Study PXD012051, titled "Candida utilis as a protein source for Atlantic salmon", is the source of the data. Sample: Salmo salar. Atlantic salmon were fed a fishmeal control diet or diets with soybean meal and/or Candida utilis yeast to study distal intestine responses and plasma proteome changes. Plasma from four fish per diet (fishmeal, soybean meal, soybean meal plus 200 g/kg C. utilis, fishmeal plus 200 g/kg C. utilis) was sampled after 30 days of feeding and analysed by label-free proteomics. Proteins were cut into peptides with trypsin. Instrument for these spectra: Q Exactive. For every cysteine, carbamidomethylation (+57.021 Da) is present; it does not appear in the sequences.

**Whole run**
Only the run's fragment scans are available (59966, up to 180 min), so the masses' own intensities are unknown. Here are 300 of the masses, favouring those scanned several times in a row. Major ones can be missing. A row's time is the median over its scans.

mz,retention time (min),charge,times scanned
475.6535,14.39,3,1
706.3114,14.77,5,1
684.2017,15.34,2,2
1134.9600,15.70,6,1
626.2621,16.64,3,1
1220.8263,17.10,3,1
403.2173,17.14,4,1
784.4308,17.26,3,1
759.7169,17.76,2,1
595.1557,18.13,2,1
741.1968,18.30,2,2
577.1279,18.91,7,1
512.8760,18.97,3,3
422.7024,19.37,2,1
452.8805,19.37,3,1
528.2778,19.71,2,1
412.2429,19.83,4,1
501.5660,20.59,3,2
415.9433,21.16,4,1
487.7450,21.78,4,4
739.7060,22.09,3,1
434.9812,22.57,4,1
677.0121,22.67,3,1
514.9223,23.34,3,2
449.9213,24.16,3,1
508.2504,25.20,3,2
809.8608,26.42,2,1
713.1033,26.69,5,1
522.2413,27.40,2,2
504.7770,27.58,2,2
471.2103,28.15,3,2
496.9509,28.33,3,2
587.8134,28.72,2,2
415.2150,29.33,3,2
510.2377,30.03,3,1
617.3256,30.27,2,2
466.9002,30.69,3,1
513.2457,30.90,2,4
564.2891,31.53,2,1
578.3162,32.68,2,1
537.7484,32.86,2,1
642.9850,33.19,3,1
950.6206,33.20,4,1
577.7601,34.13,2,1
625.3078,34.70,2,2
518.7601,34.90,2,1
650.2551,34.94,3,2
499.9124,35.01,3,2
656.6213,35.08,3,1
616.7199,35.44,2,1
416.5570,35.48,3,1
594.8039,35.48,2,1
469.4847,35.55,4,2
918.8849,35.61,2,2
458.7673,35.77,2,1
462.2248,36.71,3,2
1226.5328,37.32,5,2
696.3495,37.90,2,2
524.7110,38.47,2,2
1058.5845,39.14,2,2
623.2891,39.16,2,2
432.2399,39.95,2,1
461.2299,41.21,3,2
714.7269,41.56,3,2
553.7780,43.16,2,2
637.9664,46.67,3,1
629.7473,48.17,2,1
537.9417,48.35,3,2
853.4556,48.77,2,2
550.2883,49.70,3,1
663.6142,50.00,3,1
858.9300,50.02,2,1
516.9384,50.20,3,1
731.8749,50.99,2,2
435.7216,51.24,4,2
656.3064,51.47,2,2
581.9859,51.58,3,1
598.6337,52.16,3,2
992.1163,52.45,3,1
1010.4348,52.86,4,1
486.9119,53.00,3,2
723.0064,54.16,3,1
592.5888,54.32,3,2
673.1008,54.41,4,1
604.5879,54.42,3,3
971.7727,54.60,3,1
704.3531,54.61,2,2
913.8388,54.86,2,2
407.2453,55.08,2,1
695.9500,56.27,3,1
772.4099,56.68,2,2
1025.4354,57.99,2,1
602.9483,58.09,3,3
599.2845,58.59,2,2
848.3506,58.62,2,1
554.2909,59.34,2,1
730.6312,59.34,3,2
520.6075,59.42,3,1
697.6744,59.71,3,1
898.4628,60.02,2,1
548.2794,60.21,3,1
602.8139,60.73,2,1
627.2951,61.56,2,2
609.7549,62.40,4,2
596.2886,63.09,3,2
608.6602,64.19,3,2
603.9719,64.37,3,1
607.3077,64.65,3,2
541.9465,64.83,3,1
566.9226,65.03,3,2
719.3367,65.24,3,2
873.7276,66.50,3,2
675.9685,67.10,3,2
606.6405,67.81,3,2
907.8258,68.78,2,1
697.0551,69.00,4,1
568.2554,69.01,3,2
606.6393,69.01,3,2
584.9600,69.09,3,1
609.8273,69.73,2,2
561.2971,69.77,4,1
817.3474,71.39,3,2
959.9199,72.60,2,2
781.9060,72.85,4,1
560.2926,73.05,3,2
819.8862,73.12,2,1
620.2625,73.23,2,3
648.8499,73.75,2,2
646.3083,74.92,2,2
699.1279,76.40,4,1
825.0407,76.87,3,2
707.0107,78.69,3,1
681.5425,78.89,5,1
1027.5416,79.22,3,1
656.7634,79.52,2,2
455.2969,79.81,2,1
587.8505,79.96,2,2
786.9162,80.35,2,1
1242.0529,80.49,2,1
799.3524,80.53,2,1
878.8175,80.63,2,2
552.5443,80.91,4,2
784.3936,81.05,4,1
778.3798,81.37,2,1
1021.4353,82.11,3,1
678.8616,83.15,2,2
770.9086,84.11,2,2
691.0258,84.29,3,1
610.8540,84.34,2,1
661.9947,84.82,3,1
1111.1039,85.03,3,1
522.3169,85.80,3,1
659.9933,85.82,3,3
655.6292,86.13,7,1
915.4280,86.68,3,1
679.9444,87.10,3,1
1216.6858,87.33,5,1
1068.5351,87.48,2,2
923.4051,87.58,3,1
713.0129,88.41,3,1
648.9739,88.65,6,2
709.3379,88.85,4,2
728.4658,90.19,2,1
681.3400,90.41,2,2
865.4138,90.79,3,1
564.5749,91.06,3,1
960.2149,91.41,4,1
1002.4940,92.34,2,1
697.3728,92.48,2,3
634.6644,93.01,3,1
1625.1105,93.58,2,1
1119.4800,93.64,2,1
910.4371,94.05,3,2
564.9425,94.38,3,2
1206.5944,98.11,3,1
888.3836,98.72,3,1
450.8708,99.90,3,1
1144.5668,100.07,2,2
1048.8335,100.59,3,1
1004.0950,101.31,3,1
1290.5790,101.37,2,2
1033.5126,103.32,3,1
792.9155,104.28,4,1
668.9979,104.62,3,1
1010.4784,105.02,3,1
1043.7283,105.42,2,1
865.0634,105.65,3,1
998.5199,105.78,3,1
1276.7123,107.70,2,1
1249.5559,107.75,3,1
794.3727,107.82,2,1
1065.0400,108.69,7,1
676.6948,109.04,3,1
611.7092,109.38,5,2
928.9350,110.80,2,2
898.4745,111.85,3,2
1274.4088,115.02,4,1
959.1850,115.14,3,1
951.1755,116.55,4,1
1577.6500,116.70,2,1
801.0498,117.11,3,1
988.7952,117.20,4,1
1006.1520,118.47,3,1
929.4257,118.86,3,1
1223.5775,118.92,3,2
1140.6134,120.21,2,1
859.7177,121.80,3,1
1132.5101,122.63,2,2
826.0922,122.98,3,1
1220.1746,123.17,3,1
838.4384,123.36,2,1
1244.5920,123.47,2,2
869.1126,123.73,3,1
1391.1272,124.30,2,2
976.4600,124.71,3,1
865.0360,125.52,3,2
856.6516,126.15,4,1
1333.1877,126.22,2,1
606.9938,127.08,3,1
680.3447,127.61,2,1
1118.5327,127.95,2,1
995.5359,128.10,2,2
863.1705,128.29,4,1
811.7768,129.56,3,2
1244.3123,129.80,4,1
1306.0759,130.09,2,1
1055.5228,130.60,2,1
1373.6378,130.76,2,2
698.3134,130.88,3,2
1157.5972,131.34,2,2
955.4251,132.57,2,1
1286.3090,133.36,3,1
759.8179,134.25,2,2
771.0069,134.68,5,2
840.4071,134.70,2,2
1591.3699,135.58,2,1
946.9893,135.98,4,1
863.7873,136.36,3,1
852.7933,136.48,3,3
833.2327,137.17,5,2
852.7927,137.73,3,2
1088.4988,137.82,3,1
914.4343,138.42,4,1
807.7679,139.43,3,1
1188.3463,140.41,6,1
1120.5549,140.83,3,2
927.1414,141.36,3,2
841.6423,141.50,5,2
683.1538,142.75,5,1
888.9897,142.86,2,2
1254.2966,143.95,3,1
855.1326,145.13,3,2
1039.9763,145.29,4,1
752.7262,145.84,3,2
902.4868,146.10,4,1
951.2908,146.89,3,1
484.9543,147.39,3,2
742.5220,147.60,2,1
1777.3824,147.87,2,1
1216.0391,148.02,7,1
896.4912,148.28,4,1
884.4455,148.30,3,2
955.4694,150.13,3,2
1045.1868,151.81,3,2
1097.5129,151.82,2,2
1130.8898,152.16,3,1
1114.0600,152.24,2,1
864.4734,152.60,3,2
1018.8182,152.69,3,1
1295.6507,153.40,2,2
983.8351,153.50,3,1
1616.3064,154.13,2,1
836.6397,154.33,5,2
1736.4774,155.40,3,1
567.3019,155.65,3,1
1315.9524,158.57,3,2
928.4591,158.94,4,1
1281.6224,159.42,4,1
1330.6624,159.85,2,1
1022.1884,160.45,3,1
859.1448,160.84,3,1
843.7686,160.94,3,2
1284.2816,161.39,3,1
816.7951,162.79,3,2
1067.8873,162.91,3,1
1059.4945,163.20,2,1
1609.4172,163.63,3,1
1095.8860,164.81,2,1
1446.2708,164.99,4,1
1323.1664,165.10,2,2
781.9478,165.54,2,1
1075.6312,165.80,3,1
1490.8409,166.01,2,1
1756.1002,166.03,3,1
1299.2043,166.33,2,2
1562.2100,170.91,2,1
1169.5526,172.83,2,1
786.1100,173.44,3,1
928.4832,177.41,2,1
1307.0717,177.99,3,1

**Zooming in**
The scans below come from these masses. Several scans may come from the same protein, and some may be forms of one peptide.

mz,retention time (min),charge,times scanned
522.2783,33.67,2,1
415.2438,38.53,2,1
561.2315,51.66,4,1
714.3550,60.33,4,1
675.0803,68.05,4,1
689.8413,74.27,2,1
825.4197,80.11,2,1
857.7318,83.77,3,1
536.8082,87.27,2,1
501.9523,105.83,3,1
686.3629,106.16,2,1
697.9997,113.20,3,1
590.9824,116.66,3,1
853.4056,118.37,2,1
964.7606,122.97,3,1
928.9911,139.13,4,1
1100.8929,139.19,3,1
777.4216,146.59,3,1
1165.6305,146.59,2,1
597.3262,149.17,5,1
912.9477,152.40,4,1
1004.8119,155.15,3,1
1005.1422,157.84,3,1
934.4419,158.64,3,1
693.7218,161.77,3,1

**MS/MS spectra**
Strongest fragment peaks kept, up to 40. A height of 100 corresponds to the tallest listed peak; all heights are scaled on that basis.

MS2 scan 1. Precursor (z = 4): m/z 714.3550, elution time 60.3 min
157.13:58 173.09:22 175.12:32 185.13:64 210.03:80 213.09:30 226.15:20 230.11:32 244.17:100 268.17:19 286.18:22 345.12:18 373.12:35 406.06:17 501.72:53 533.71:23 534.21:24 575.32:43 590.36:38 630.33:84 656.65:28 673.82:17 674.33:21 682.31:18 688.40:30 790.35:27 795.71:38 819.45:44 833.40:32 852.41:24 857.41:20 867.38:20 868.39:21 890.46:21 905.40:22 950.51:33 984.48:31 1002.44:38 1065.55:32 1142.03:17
Peptide candidates: {"LATALTWEHQNIEGSHDCTVSLSKR selected as M+1": "good, 90%"}
Protein: Apolipoprotein B-100 (apoba, A0A1S3SQ44)
Fragment annotation: 157.13 a2 | 175.12 y1 | 185.13 b2 | 268.17 b3-18 | 286.18 b3 | 590.36 y5 | 656.65 y17^3 | 673.82 y12^2 | 950.51 y8 | 984.48 y17^2 | 1065.55 y9 | 1142.03 y19^2

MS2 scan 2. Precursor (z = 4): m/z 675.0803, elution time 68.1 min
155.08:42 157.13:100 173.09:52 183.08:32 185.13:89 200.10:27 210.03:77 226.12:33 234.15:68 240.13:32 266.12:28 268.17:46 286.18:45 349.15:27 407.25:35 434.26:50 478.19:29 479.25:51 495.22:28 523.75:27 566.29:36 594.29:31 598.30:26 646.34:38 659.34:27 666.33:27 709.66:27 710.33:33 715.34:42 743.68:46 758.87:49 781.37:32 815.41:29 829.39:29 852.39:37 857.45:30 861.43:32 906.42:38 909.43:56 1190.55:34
Peptide candidates: {"LATALTWEHQNIEGSHDCTVSLSK": "good, 90%"}
Protein: Apolipoprotein B-100 (apoba, A0A1S3SQ44)
Fragment annotation: 157.13 a2 | 185.13 b2 | 234.15 y2 | 268.17 b3-18 | 286.18 b3 | 434.26 y4 | 523.75 y9^2 | 709.66 y18^3 | 906.42 y16^2 | 909.43 y8 | 1190.55 y11

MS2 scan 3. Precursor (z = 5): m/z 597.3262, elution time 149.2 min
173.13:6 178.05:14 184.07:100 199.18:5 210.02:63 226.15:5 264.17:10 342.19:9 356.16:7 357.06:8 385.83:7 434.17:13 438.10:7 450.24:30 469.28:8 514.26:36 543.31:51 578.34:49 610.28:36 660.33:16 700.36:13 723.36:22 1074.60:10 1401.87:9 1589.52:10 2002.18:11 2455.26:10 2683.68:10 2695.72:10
Peptide candidates: {"RLEDVSLEELIQKVHDLLQLCFQR selected as M+1": "tentative, 60%"}
Protein: Apolipoprotein B-100 (apoba, A0A1S3SQ44), if the peptide is right
Fragment annotation: 450.24 y3 | 514.26 b4 | 610.28 y4 | 700.36 b6 | 723.36 y5

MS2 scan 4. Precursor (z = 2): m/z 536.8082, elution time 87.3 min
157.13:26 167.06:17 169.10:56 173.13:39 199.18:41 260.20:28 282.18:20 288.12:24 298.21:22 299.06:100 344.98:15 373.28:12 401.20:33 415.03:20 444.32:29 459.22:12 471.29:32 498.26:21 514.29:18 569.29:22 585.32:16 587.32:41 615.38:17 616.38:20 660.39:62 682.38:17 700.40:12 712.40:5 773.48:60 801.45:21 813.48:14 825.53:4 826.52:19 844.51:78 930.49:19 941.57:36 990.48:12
Peptide candidates: {"MPAITDALLK": "firm, 99%"}
Protein: Apolipoprotein B-100 (apoba, A0A1S3SQ44)
Fragment annotation: 260.20 y2 | 282.18 int. PAI | 288.12 int. TDA | 298.21 int. ALL | 373.28 y3 | 401.20 int. AITD | 444.32 y4 | 471.29 y9^2 | 498.26 int. PAITD | 569.29 int. PAITDA | 660.39 y6 | 773.48 y7 | 844.51 y8 | 941.57 y9

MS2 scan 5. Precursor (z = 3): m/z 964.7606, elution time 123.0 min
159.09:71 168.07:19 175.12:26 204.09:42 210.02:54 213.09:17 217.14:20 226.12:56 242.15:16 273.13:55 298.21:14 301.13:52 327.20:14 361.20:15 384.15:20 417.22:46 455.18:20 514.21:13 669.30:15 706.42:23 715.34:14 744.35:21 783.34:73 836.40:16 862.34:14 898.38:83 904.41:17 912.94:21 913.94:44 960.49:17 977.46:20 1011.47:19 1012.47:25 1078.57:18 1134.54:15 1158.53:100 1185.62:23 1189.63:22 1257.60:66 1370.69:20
Peptide candidates: {"NWGEGWGFMPDGNALVFIDNHDNQR selected as M+3": "tentative, 55%", "NWGEGWGFMPDGN(+0.98)ALVFIDNHDNQR selected as M+2": "speculative, 20%", "N(+0.98)WGEGWGFMPDGNALVFIDNHDNQR selected as M+2": "speculative, 15%"}
Protein: Alpha-amylase (LOC100136478, A0ABM3EGJ1)
Fragment annotation, taking the likeliest candidate: 159.09 imm W | 175.12 y1 | 213.09 int. PD | 273.13 a2 | 301.13 b2 | 384.15 int. PDGN | 417.22 y3 | 455.18 int. PDGNA | 669.30 y5 | 783.34 y6 | 898.38 y7 | 904.41 y16-17^2 | 912.94 y16^2 | 1011.47 y8 | 1158.53 y9 | 1257.60 y10 | 1370.69 y11

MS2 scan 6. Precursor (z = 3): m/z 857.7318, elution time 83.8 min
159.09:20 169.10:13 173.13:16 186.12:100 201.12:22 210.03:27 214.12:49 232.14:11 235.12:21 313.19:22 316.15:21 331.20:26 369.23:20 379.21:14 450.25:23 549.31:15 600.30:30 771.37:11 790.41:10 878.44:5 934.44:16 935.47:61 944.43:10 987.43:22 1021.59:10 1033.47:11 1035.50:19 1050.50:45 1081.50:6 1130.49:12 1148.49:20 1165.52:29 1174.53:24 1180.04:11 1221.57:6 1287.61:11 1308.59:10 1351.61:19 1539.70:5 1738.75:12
Peptide candidates: {"NVVTGQPHSNWWDN(+0.98)GSNQVAFGR": "firm, 99%"}
Protein: Alpha-amylase (LOC100136478, A0ABM3EGJ1)
Fragment annotation: 159.09 imm W | 173.13 int. VT-28 | 186.12 a2 | 201.12 int. VT | 214.12 b2 | 232.14 y2 | 235.12 int. PH | 313.19 b3 | 379.21 y3 | 450.25 y4 | 549.31 y5 | 878.44 y8 | 935.47 y9 | 1033.47 y10-17 | 1050.50 y10 | 1148.49 y11-17 | 1165.52 y11 | 1351.61 y12 | 1738.75 y15

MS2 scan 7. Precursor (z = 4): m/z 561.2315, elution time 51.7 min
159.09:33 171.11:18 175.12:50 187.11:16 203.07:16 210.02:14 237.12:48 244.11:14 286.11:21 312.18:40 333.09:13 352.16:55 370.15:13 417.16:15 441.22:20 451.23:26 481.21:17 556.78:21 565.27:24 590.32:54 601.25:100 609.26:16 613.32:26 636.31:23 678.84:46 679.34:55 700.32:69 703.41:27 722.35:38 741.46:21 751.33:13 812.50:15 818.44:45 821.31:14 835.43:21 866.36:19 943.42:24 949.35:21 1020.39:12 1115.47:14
Peptide candidates: {"DVHVNADDTCGDGWVCEHR": "firm, 99%"}
Protein: Alpha-amylase (LOC100136478, A0ABM3EGJ1)
Fragment annotation: 159.09 imm W | 175.12 y1 | 187.11 a2 | 244.11 int. GW | 312.18 y2 | 333.09 int. CGD | 352.16 b3 | 441.22 y3 | 451.23 b4 | 565.27 b5 | 601.25 y4 | 636.31 b6 | 700.32 y5 | 751.33 b7 | 866.36 b8 | 943.42 y7 | 1115.47 y9

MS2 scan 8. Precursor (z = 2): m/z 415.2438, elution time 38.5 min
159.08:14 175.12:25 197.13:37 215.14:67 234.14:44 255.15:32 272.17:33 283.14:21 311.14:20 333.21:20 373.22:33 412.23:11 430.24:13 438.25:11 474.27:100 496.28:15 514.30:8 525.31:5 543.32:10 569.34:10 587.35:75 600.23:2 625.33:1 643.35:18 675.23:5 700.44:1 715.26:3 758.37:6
Peptide candidates: {"ELLTTPR": "firm, 99%"}
Protein: Apolipoprotein B-100 (apoba, A0A1S3SQ44)
Fragment annotation: 175.12 y1 | 215.14 a2 | 255.15 y2-17 | 272.17 y2 | 373.22 y3 | 474.27 y4 | 569.34 y5-18 | 587.35 y5 | 700.44 y6

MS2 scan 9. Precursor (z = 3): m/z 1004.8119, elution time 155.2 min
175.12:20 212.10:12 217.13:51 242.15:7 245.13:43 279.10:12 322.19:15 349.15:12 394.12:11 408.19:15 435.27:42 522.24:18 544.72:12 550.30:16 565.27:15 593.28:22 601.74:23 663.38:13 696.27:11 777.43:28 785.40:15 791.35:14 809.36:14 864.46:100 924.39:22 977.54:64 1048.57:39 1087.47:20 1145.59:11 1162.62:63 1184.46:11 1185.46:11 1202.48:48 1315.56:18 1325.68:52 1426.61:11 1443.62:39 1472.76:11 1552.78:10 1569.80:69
Peptide candidates: {"NPDMHTIDYDLQPFYNAISNLDIFR": "firm, 99%"}
Protein: Apolipoprotein B-100 (apoba, A0A1S3SQ44)
Fragment annotation: 175.12 y1 | 212.10 b2 | 217.13 int. PF-28 | 242.15 int. LQ | 245.13 int. PF | 279.10 int. DY | 322.19 y2 | 349.15 int. YNA | 394.12 int. DYD | 408.19 int. PFY | 435.27 y3 | 522.24 int. PFYN | 550.30 y4 | 593.28 int. PFYNA | 601.74 b10^2 | 663.38 y5 | 696.27 b6 | 777.43 y6 | 785.40 y13^2 | 791.35 b7-18 | 809.36 b7 | 864.46 y7 | 924.39 b8 | 977.54 y8 | 1048.57 y9 | 1145.59 y10-17 | 1162.62 y10 | 1184.46 b10-18 | 1185.46 b10-17 | 1202.48 b10 | 1315.56 b11 | 1325.68 y11 | 1426.61 b12-17 | 1443.62 b12 | 1472.76 y12 | 1552.78 y13-17 | 1569.80 y13

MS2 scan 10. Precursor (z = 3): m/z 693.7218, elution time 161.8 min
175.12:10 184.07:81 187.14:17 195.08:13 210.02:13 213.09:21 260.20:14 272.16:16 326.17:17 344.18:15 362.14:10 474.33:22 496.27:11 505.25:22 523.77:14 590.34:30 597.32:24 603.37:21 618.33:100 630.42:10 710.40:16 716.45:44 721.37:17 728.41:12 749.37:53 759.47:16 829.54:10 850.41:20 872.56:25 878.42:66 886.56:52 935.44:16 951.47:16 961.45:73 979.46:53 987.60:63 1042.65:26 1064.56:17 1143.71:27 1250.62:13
Peptide candidates: {"RFSNLMETITGIIETLIK": "firm, 99%"}
Protein: Apolipoprotein B-100 (apoba, A0A1S3SQ44)
Fragment annotation: 187.14 y3^2 | 260.20 y2 | 272.16 int. ITG | 326.17 int. ETI-18 | 344.18 int. ETI | 362.14 int. MET | 474.33 y4 | 505.25 b4 | 590.34 a5 | 603.37 y5 | 618.33 b5 | 716.45 y6 | 749.37 b6 | 829.54 y7 | 878.42 b7 | 886.56 y8 | 951.47 a8 | 961.45 b8-18 | 979.46 b8 | 987.60 y9 | 1250.62 b11

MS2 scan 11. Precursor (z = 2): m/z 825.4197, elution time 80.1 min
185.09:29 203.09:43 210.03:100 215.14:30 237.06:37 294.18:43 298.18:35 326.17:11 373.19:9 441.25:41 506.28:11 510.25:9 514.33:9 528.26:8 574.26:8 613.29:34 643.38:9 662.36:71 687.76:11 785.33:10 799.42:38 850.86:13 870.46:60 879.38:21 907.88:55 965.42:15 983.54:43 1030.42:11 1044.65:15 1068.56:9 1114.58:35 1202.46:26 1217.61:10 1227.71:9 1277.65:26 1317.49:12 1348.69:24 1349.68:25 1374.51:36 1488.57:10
Peptide candidates: {"MAVAYMLAHPYGVAR": "firm, 99%"}
Protein: Alpha-amylase (LOC100136478, A0ABM3EGJ1)
Fragment annotation: 203.09 b2 | 373.19 b4 | 662.36 y6 | 799.42 y7 | 870.46 y8 | 983.54 y9 | 1114.58 y10 | 1277.65 y11 | 1348.69 y12

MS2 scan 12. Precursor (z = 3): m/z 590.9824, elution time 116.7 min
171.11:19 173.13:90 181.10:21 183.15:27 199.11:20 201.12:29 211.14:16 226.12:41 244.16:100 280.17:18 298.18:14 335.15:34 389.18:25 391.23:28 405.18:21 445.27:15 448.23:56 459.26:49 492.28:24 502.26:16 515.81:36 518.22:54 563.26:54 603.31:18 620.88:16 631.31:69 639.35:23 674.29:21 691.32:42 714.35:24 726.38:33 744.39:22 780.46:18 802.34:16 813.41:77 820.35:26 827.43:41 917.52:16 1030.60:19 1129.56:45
Peptide candidates: {"LPQYEITISSFTFPK": "firm, 99%"}
Protein: Apolipoprotein B-100 (apoba, A0A1S3SQ44)
Fragment annotation: 183.15 a2 | 211.14 b2 | 244.16 y2 | 389.18 int. PQY | 391.23 y3 | 492.28 y4 | 502.26 b4 | 518.22 int. PQYE | 603.31 a5 | 631.31 b5 | 639.35 y5 | 726.38 y6 | 744.39 b6 | 813.41 y7 | 827.43 b7-18

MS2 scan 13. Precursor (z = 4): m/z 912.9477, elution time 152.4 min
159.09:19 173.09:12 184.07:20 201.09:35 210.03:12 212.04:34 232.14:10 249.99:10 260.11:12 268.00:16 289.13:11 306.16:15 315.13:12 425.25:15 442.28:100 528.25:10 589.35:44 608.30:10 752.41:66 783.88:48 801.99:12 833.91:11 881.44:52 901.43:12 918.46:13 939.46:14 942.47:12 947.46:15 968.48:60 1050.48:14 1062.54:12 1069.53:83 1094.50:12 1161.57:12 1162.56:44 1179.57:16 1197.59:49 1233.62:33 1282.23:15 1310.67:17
Peptide candidates: {"WFNGGSRPFIFQEVIDMGGEAIQTSEYFPLGR": "good, 90%"}
Protein: Alpha-amylase (LOC100136478, A0ABM3EGJ1)
Fragment annotation: 159.09 imm W | 173.09 int. EA-28 | 201.09 int. EA | 232.14 y2 | 306.16 a2 | 425.25 y4-17 | 442.28 y4 | 589.35 y5 | 752.41 y6 | 783.88 b13^2 | 881.44 y7 | 947.46 b16^2 | 968.48 y8 | 1069.53 y9 | 1162.56 b10 | 1179.57 y10-18 | 1197.59 y10 | 1310.67 y11

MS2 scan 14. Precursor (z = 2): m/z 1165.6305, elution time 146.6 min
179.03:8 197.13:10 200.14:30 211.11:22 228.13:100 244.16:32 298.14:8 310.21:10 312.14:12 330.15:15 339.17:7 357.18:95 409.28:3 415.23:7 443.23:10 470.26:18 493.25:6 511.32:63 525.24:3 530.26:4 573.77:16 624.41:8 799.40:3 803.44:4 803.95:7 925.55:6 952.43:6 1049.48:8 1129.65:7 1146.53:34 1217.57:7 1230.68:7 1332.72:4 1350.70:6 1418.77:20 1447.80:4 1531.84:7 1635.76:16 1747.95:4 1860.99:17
Peptide candidates: {"NLEIPTMISTTGFGIMLPGLPK": "firm, 99%"}
Protein: Apolipoprotein B-100 (apoba, A0A1S3SQ44)
Fragment annotation: 200.14 a2 | 211.11 b2-17 | 228.13 b2 | 244.16 y2 | 312.14 int. PTM-18 | 330.15 int. PTM | 339.17 b3-18 | 357.18 b3 | 415.23 int. GIML | 443.23 int. IPTM | 470.26 b4 | 511.32 y5 | 530.26 int. PTMIS | 624.41 y6 | 799.40 b7 | 925.55 y9 | 1230.68 y12 | 1418.77 y14 | 1531.84 y15 | 1860.99 y18

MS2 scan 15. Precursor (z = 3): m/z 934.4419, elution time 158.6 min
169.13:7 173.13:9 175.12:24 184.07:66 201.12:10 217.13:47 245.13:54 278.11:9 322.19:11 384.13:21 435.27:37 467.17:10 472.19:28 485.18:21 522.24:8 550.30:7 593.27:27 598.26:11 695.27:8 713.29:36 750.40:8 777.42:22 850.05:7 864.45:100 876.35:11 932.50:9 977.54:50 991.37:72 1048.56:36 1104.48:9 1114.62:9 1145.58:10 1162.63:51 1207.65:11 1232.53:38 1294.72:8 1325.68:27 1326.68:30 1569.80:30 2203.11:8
Compared with scan 9, the neutral mass is about 211.11 Da lighter. Recurring here: scan 9's y4, y6, y7, y8, y9, y10, y11 and y13. Shifted by that mass: that scan's b7 to 598.26 (b5 here), b8 to 713.29 (b6 here), b10 to 991.37 (b8 here), b11 to 1104.48 (b9 here), b12 to 1232.53 (b10 here).
Peptide candidates: {"DMHTIDYDLQPFYNAISNLDIFR": "firm, 99%"}
Protein: Apolipoprotein B-100 (apoba, A0A1S3SQ44)
Fragment annotation: 173.13 int. IS-28 | 175.12 y1 | 201.12 int. IS | 217.13 int. PF-28 | 245.13 int. PF | 278.11 int. YN | 322.19 y2 | 384.13 b3 | 435.27 y3 | 467.17 b4-18 | 485.18 b4 | 522.24 int. PFYN | 550.30 y4 | 593.27 int. PFYNA | 598.26 b5 | 695.27 b6-18 | 713.29 b6 | 777.42 y6 | 864.45 y7 | 876.35 b7 | 977.54 y8 | 991.37 b8 | 1048.56 y9 | 1104.48 b9 | 1145.58 y10-17 | 1162.63 y10 | 1232.53 b10 | 1325.68 y11 | 1326.68 y11 13C | 1569.80 y13

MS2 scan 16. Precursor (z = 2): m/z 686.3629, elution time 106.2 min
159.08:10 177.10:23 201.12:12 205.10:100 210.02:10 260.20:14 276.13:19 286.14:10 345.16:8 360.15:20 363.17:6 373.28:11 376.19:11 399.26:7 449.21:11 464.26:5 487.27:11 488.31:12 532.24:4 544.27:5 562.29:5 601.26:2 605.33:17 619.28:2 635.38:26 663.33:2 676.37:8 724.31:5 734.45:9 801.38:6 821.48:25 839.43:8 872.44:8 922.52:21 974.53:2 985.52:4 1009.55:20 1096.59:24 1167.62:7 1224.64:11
Peptide candidates: {"FGASSTSVFDILK": "firm, 99%"}
Protein: Apolipoprotein B-100 (apoba, A0A1S3SQ44)
Fragment annotation: 159.08 int. AS | 177.10 a2 | 205.10 b2 | 260.20 y2 | 276.13 b3 | 345.16 b4-18 | 363.17 b4 | 373.28 y3 | 376.19 int. FDI | 449.21 int. SVFD | 488.31 y4 | 635.38 y5 | 734.45 y6 | 821.48 y7 | 922.52 y8 | 1009.55 y9 | 1096.59 y10 | 1167.62 y11 | 1224.64 y12

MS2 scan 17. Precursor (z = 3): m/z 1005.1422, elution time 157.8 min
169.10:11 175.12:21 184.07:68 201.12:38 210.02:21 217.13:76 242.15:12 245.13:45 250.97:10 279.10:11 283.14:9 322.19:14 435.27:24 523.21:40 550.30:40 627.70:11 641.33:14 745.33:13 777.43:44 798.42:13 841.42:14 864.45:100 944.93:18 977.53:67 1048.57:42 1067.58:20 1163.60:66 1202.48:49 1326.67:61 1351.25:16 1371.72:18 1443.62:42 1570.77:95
Compared with scan 9, the neutral mass is about 0.99 Da heavier. Recurring here: scan 9's y1, y2, y3, y4, y6, y7, y8 and y9. Shifted by that mass: that scan's y10 to 1163.60, y11 to 1326.67, y13 to 1570.77.
Peptide candidates: {"NPDMHTIDYDLQPFYN(+0.98)AISNLDIFR": "firm, 99%"}
Protein: Apolipoprotein B-100 (apoba, A0A1S3SQ44)
Fragment annotation: 175.12 y1 | 201.12 int. IS | 217.13 int. PF-28 | 242.15 int. LQ | 245.13 int. PF | 279.10 int. DY | 322.19 y2 | 435.27 y3 | 523.21 int. PFYN(+0.98) | 550.30 y4 | 777.43 y6 | 841.42 y14-17^2 | 864.45 y7 | 977.53 y8 | 1048.57 y9 | 1163.60 y10 | 1202.48 b10 | 1326.67 y11 | 1443.62 b12 | 1570.77 y13

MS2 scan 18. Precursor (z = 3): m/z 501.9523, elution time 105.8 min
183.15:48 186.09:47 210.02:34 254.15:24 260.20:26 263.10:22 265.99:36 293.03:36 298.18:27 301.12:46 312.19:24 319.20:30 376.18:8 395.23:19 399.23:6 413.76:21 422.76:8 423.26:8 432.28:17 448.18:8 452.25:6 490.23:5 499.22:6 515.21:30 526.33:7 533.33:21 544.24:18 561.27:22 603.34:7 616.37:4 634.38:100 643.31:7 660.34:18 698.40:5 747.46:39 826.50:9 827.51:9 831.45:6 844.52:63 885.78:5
Peptide candidates: {"ANLDFVPLTTLTAK": "firm, 99%"}
Protein: Apolipoprotein B-100 (apoba, A0A1S3SQ44)
Fragment annotation: 186.09 b2 | 263.10 int. DF | 312.19 int. PLT | 319.20 y3 | 376.18 int. LDF | 413.76 y8-18^2 | 422.76 y8^2 | 423.26 y8^2 13C | 432.28 y4 | 490.23 int. NLDF | 526.33 int. PLTTL | 533.33 y5 | 544.24 b5-17 | 561.27 b5 | 603.34 y11^2 | 616.37 y6-18 | 634.38 y6 | 643.31 b6-17 | 660.34 b6 | 747.46 y7 | 826.50 y8-18 | 827.51 y8-18 13C | 844.52 y8

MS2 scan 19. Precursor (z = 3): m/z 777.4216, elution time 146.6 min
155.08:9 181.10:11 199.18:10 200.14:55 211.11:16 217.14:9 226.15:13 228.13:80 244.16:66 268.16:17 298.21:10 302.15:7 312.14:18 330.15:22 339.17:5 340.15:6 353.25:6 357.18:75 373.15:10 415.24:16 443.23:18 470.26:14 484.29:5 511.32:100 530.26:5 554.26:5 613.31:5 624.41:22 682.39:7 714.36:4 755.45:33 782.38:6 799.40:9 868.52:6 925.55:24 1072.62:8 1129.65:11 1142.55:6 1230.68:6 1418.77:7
The same neutral mass as scan 14, in a different charge state and at about the same time. The peaks in common include scan 14's b4, b7, y2, y5, y6, y9, y12 and y14.
Peptide candidates: {"NLEIPTMISTTGFGIMLPGLPK": "firm, 99%"}
Protein: Apolipoprotein B-100 (apoba, A0A1S3SQ44)
Fragment annotation: 155.08 int. PG | 200.14 a2 | 211.11 b2-17 | 226.15 y2-18 | 228.13 b2 | 244.16 y2 | 268.16 int. LPG | 302.15 int. GIM | 312.14 int. PTM-18 | 330.15 int. PTM | 339.17 b3-18 | 340.15 b3-17 | 357.18 b3 | 415.24 int. GIML | 443.23 int. IPTM | 470.26 b4 | 511.32 y5 | 530.26 int. PTMIS | 624.41 y6 | 755.45 y7 | 782.38 b7-17 | 799.40 b7 | 868.52 y8 | 925.55 y9 | 1072.62 y10 | 1129.65 y11 | 1230.68 y12 | 1418.77 y14

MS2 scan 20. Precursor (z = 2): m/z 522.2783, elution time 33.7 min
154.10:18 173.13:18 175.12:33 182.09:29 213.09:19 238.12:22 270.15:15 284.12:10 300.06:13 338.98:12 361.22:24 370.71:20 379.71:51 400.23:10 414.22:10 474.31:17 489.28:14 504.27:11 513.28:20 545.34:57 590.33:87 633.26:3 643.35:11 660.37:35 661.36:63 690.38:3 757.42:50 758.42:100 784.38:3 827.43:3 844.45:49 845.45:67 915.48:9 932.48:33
Peptide candidates: {"QASPDAIVSR": "firm, 99%"}
Protein: Apolipoprotein B-100 (apoba, A0A1S3SQ44)
Fragment annotation: 175.12 y1 | 182.09 b2-18 | 284.12 int. PDA | 361.22 y3 | 474.31 y4 | 513.28 p-18^2 | 545.34 y5 | 660.37 y6 | 757.42 y7 | 827.43 y8-17 | 844.45 y8

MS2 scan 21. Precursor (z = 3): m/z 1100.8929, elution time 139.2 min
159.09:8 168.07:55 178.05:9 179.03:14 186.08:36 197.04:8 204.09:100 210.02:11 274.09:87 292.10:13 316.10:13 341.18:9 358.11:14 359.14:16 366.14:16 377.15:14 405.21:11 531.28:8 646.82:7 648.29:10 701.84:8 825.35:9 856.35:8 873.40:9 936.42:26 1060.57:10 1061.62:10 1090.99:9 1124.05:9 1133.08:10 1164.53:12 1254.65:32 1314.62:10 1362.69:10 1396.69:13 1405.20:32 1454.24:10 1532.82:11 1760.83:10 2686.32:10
Peptide candidates: {"MSGTISNTLEFLVRPFEIVLDCKNEGNSK selected as M+2": "good, 90%"}
Protein: Apolipoprotein B-100 (apoba, A0A1S3SQ44)
Fragment annotation: 359.14 b4-18 | 377.15 b4 | 405.21 y4 | 648.29 y6 | 936.42 y8 | 1133.08 y19^2 | 1164.53 y10 | 1396.69 y24-17^2 | 1405.20 y24^2

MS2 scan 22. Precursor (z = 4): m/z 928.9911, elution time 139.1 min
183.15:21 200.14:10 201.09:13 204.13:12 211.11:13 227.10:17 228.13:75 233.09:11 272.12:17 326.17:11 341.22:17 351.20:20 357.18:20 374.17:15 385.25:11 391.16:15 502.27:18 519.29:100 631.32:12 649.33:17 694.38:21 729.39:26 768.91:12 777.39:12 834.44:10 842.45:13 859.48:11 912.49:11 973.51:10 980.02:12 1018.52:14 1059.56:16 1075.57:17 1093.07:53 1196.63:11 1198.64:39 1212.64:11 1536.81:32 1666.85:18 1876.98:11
Peptide candidates: {"LNLENFEITMLPIPEFKFPQVHSEVQIPAFGK": "good, 90%"}
Protein: Apolipoprotein B-100 (apoba, A0A1S3SQ44)
Fragment annotation: 200.14 a2 | 204.13 y2 | 211.11 b2-17 | 227.10 int. PE | 228.13 b2 | 233.09 int. TM | 341.22 b3 | 351.20 y3 | 357.18 int. NLE | 374.17 int. PEF | 391.16 int. ENF | 502.27 y5-17 | 519.29 y5 | 649.33 int. PEFKF | 768.91 y14^2 | 842.45 y15^2 | 980.02 y17^2 | 1075.57 y10 | 1093.07 y19^2 | 1212.64 y11 | 1536.81 y14 | 1666.85 y15-17

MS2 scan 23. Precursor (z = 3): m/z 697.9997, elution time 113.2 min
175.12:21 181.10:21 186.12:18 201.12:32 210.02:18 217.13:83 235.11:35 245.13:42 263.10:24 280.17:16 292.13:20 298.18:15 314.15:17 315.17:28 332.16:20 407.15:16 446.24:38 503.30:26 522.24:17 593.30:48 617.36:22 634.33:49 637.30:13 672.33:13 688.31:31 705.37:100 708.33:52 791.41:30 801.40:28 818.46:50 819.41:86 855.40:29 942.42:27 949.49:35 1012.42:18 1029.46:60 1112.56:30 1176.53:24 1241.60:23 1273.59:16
Peptide candidates: {"KMDFPSIPFSSFDFNQGK": "firm, 99%"}
Protein: Alpha-amylase (LOC100136478, A0ABM3EGJ1)
Fragment annotation: 186.12 y2-18 | 280.17 int. PSI-18 | 298.18 int. PSI | 314.15 int. FPS-18 | 315.17 y3-17 | 332.16 int. FPS | 446.24 y4 | 522.24 b4 | 593.30 y5 | 637.30 y11^2 | 688.31 b6-18 | 708.33 y6 | 791.41 a7 | 801.40 b7-18 | 819.41 b7 | 855.40 y7 | 1029.46 y9 | 1176.53 y10 | 1273.59 y11
Probable co-eluting peptide: YQDFLGKEYMIAMQSLR, 3+, precursor 698.35. Ions: 175.12 y1 | 292.13 b2 | 407.15 b3 | 503.30 y4 | 634.33 y5 | 705.37 y6 | 818.46 y7 | 949.49 y8 | 1112.56 y9 | 1241.60 y10

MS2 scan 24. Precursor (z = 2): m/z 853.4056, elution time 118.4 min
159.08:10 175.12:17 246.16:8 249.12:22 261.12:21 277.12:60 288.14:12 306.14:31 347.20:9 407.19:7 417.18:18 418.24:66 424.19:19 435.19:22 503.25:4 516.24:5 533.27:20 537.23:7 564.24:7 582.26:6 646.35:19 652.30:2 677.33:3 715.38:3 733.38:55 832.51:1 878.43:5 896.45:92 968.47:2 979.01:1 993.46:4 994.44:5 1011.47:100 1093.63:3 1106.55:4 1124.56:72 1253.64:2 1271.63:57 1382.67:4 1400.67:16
Peptide candidates: {"SAFEFLDYSLDATAR": "firm, 99%"}
Protein: Apolipoprotein B-100 (apoba, A0A1S3SQ44)
Fragment annotation: 159.08 b2 | 175.12 y1 | 246.16 y2 | 249.12 int. FE-28 | 277.12 int. FE | 288.14 b3-18 | 306.14 b3 | 347.20 y3 | 407.19 a4 | 417.18 b4-18 | 418.24 y4 | 424.19 int. FEF | 435.19 b4 | 516.24 y5-17 | 533.27 y5 | 564.24 b5-18 | 582.26 b5 | 646.35 y6 | 677.33 b6-18 | 715.38 y7-18 | 733.38 y7 | 878.43 y8-18 | 896.45 y8 | 993.46 y9-18 | 994.44 y9-17 | 1011.47 y9 | 1106.55 y10-18 | 1124.56 y10 | 1271.63 y11 | 1382.67 y12-18 | 1400.67 y12

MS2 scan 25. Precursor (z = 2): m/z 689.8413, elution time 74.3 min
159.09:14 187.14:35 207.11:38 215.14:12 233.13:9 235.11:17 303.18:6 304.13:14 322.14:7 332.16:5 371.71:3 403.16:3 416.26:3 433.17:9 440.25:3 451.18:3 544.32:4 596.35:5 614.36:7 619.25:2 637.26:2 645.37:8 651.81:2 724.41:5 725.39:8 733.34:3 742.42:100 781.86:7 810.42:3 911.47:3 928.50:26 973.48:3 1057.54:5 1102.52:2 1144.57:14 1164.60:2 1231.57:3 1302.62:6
Peptide candidates: {"SFSEWPTQIRQ": "firm, 99%"}
Protein: Apolipoprotein B-100 (apoba, A0A1S3SQ44)
Fragment annotation: 159.09 imm W | 207.11 a2 | 235.11 b2 | 303.18 y2 | 304.13 b3-18 | 322.14 b3 | 371.71 y6^2 | 403.16 int. SEW | 416.26 y3 | 433.17 b4-18 | 440.25 int. PTQI | 451.18 b4 | 544.32 y4 | 596.35 int. PTQIR | 619.25 b5-18 | 637.26 b5 | 645.37 y5 | 724.41 y6-18 | 725.39 y6-17 | 742.42 y6 | 911.47 y7-17 | 928.50 y7 | 1057.54 y8 | 1144.57 y9

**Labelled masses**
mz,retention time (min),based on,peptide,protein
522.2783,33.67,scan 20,QASPDAIVSR,apoba
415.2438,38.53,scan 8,ELLTTPR,apoba
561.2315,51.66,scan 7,DVHVNADDTCGDGWVCEHR,Alpha-amylase (A0ABM3EGJ1)
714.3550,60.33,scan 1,LATALTWEHQNIEGSHDCTVSLSKR selected as M+1,apoba
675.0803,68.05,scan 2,LATALTWEHQNIEGSHDCTVSLSK,apoba
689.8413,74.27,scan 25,SFSEWPTQIRQ,apoba
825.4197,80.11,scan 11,MAVAYMLAHPYGVAR,Alpha-amylase (A0ABM3EGJ1)
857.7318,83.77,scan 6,NVVTGQPHSNWWDN(+0.98)GSNQVAFGR,Alpha-amylase (A0ABM3EGJ1)
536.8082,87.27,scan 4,MPAITDALLK,apoba
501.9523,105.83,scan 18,ANLDFVPLTTLTAK,apoba
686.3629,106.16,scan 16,FGASSTSVFDILK,apoba
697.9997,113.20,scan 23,KMDFPSIPFSSFDFNQGK,Alpha-amylase (A0ABM3EGJ1)
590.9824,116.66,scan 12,LPQYEITISSFTFPK,apoba
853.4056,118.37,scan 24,SAFEFLDYSLDATAR,apoba
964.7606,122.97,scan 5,NWGEGWGFMPDGNALVFIDNHDNQR selected as M+3 (uncertain),Alpha-amylase (A0ABM3EGJ1)
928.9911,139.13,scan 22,LNLENFEITMLPIPEFKFPQVHSEVQIPAFGK,apoba
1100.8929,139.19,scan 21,MSGTISNTLEFLVRPFEIVLDCKNEGNSK selected as M+2,apoba
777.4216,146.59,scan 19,NLEIPTMISTTGFGIMLPGLPK,apoba
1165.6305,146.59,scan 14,NLEIPTMISTTGFGIMLPGLPK,apoba
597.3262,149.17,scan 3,RLEDVSLEELIQKVHDLLQLCFQR selected as M+1 (uncertain),"apoba, if the peptide is right"
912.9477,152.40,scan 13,WFNGGSRPFIFQEVIDMGGEAIQTSEYFPLGR,Alpha-amylase (A0ABM3EGJ1)
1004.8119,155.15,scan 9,NPDMHTIDYDLQPFYNAISNLDIFR,apoba
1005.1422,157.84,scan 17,NPDMHTIDYDLQPFYN(+0.98)AISNLDIFR,apoba
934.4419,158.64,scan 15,DMHTIDYDLQPFYNAISNLDIFR,apoba
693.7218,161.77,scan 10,RFSNLMETITGIIETLIK,apoba

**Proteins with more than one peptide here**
- Scans 1, 2, 4, 8, 9, 10, 12, 14, 15, 16, 17, 18, 19, 20, 21, 22, 24 and 25: 16 peptides of Apolipoprotein B-100 (apoba, A0A1S3SQ44). These scans cover residues 2652-2683, 2731-2745, 2961-2989, 3092-3098, 3112-3136, 3297-3309, 3326-3350, 3523-3536, 3737-3758, 3782-3796, 3938-3947, 4050-4059, 4170-4187 and 4359-4369 of its 4369 residues. Scan 3 may belong here too.
- Scans 5, 6, 7, 11, 13 and 23: 6 peptides of Alpha-amylase (LOC100136478, A0ABM3EGJ1). These scans cover residues 139-156, 237-268, 295-319, 339-353, 379-397 and 409-431 of its 506 residues.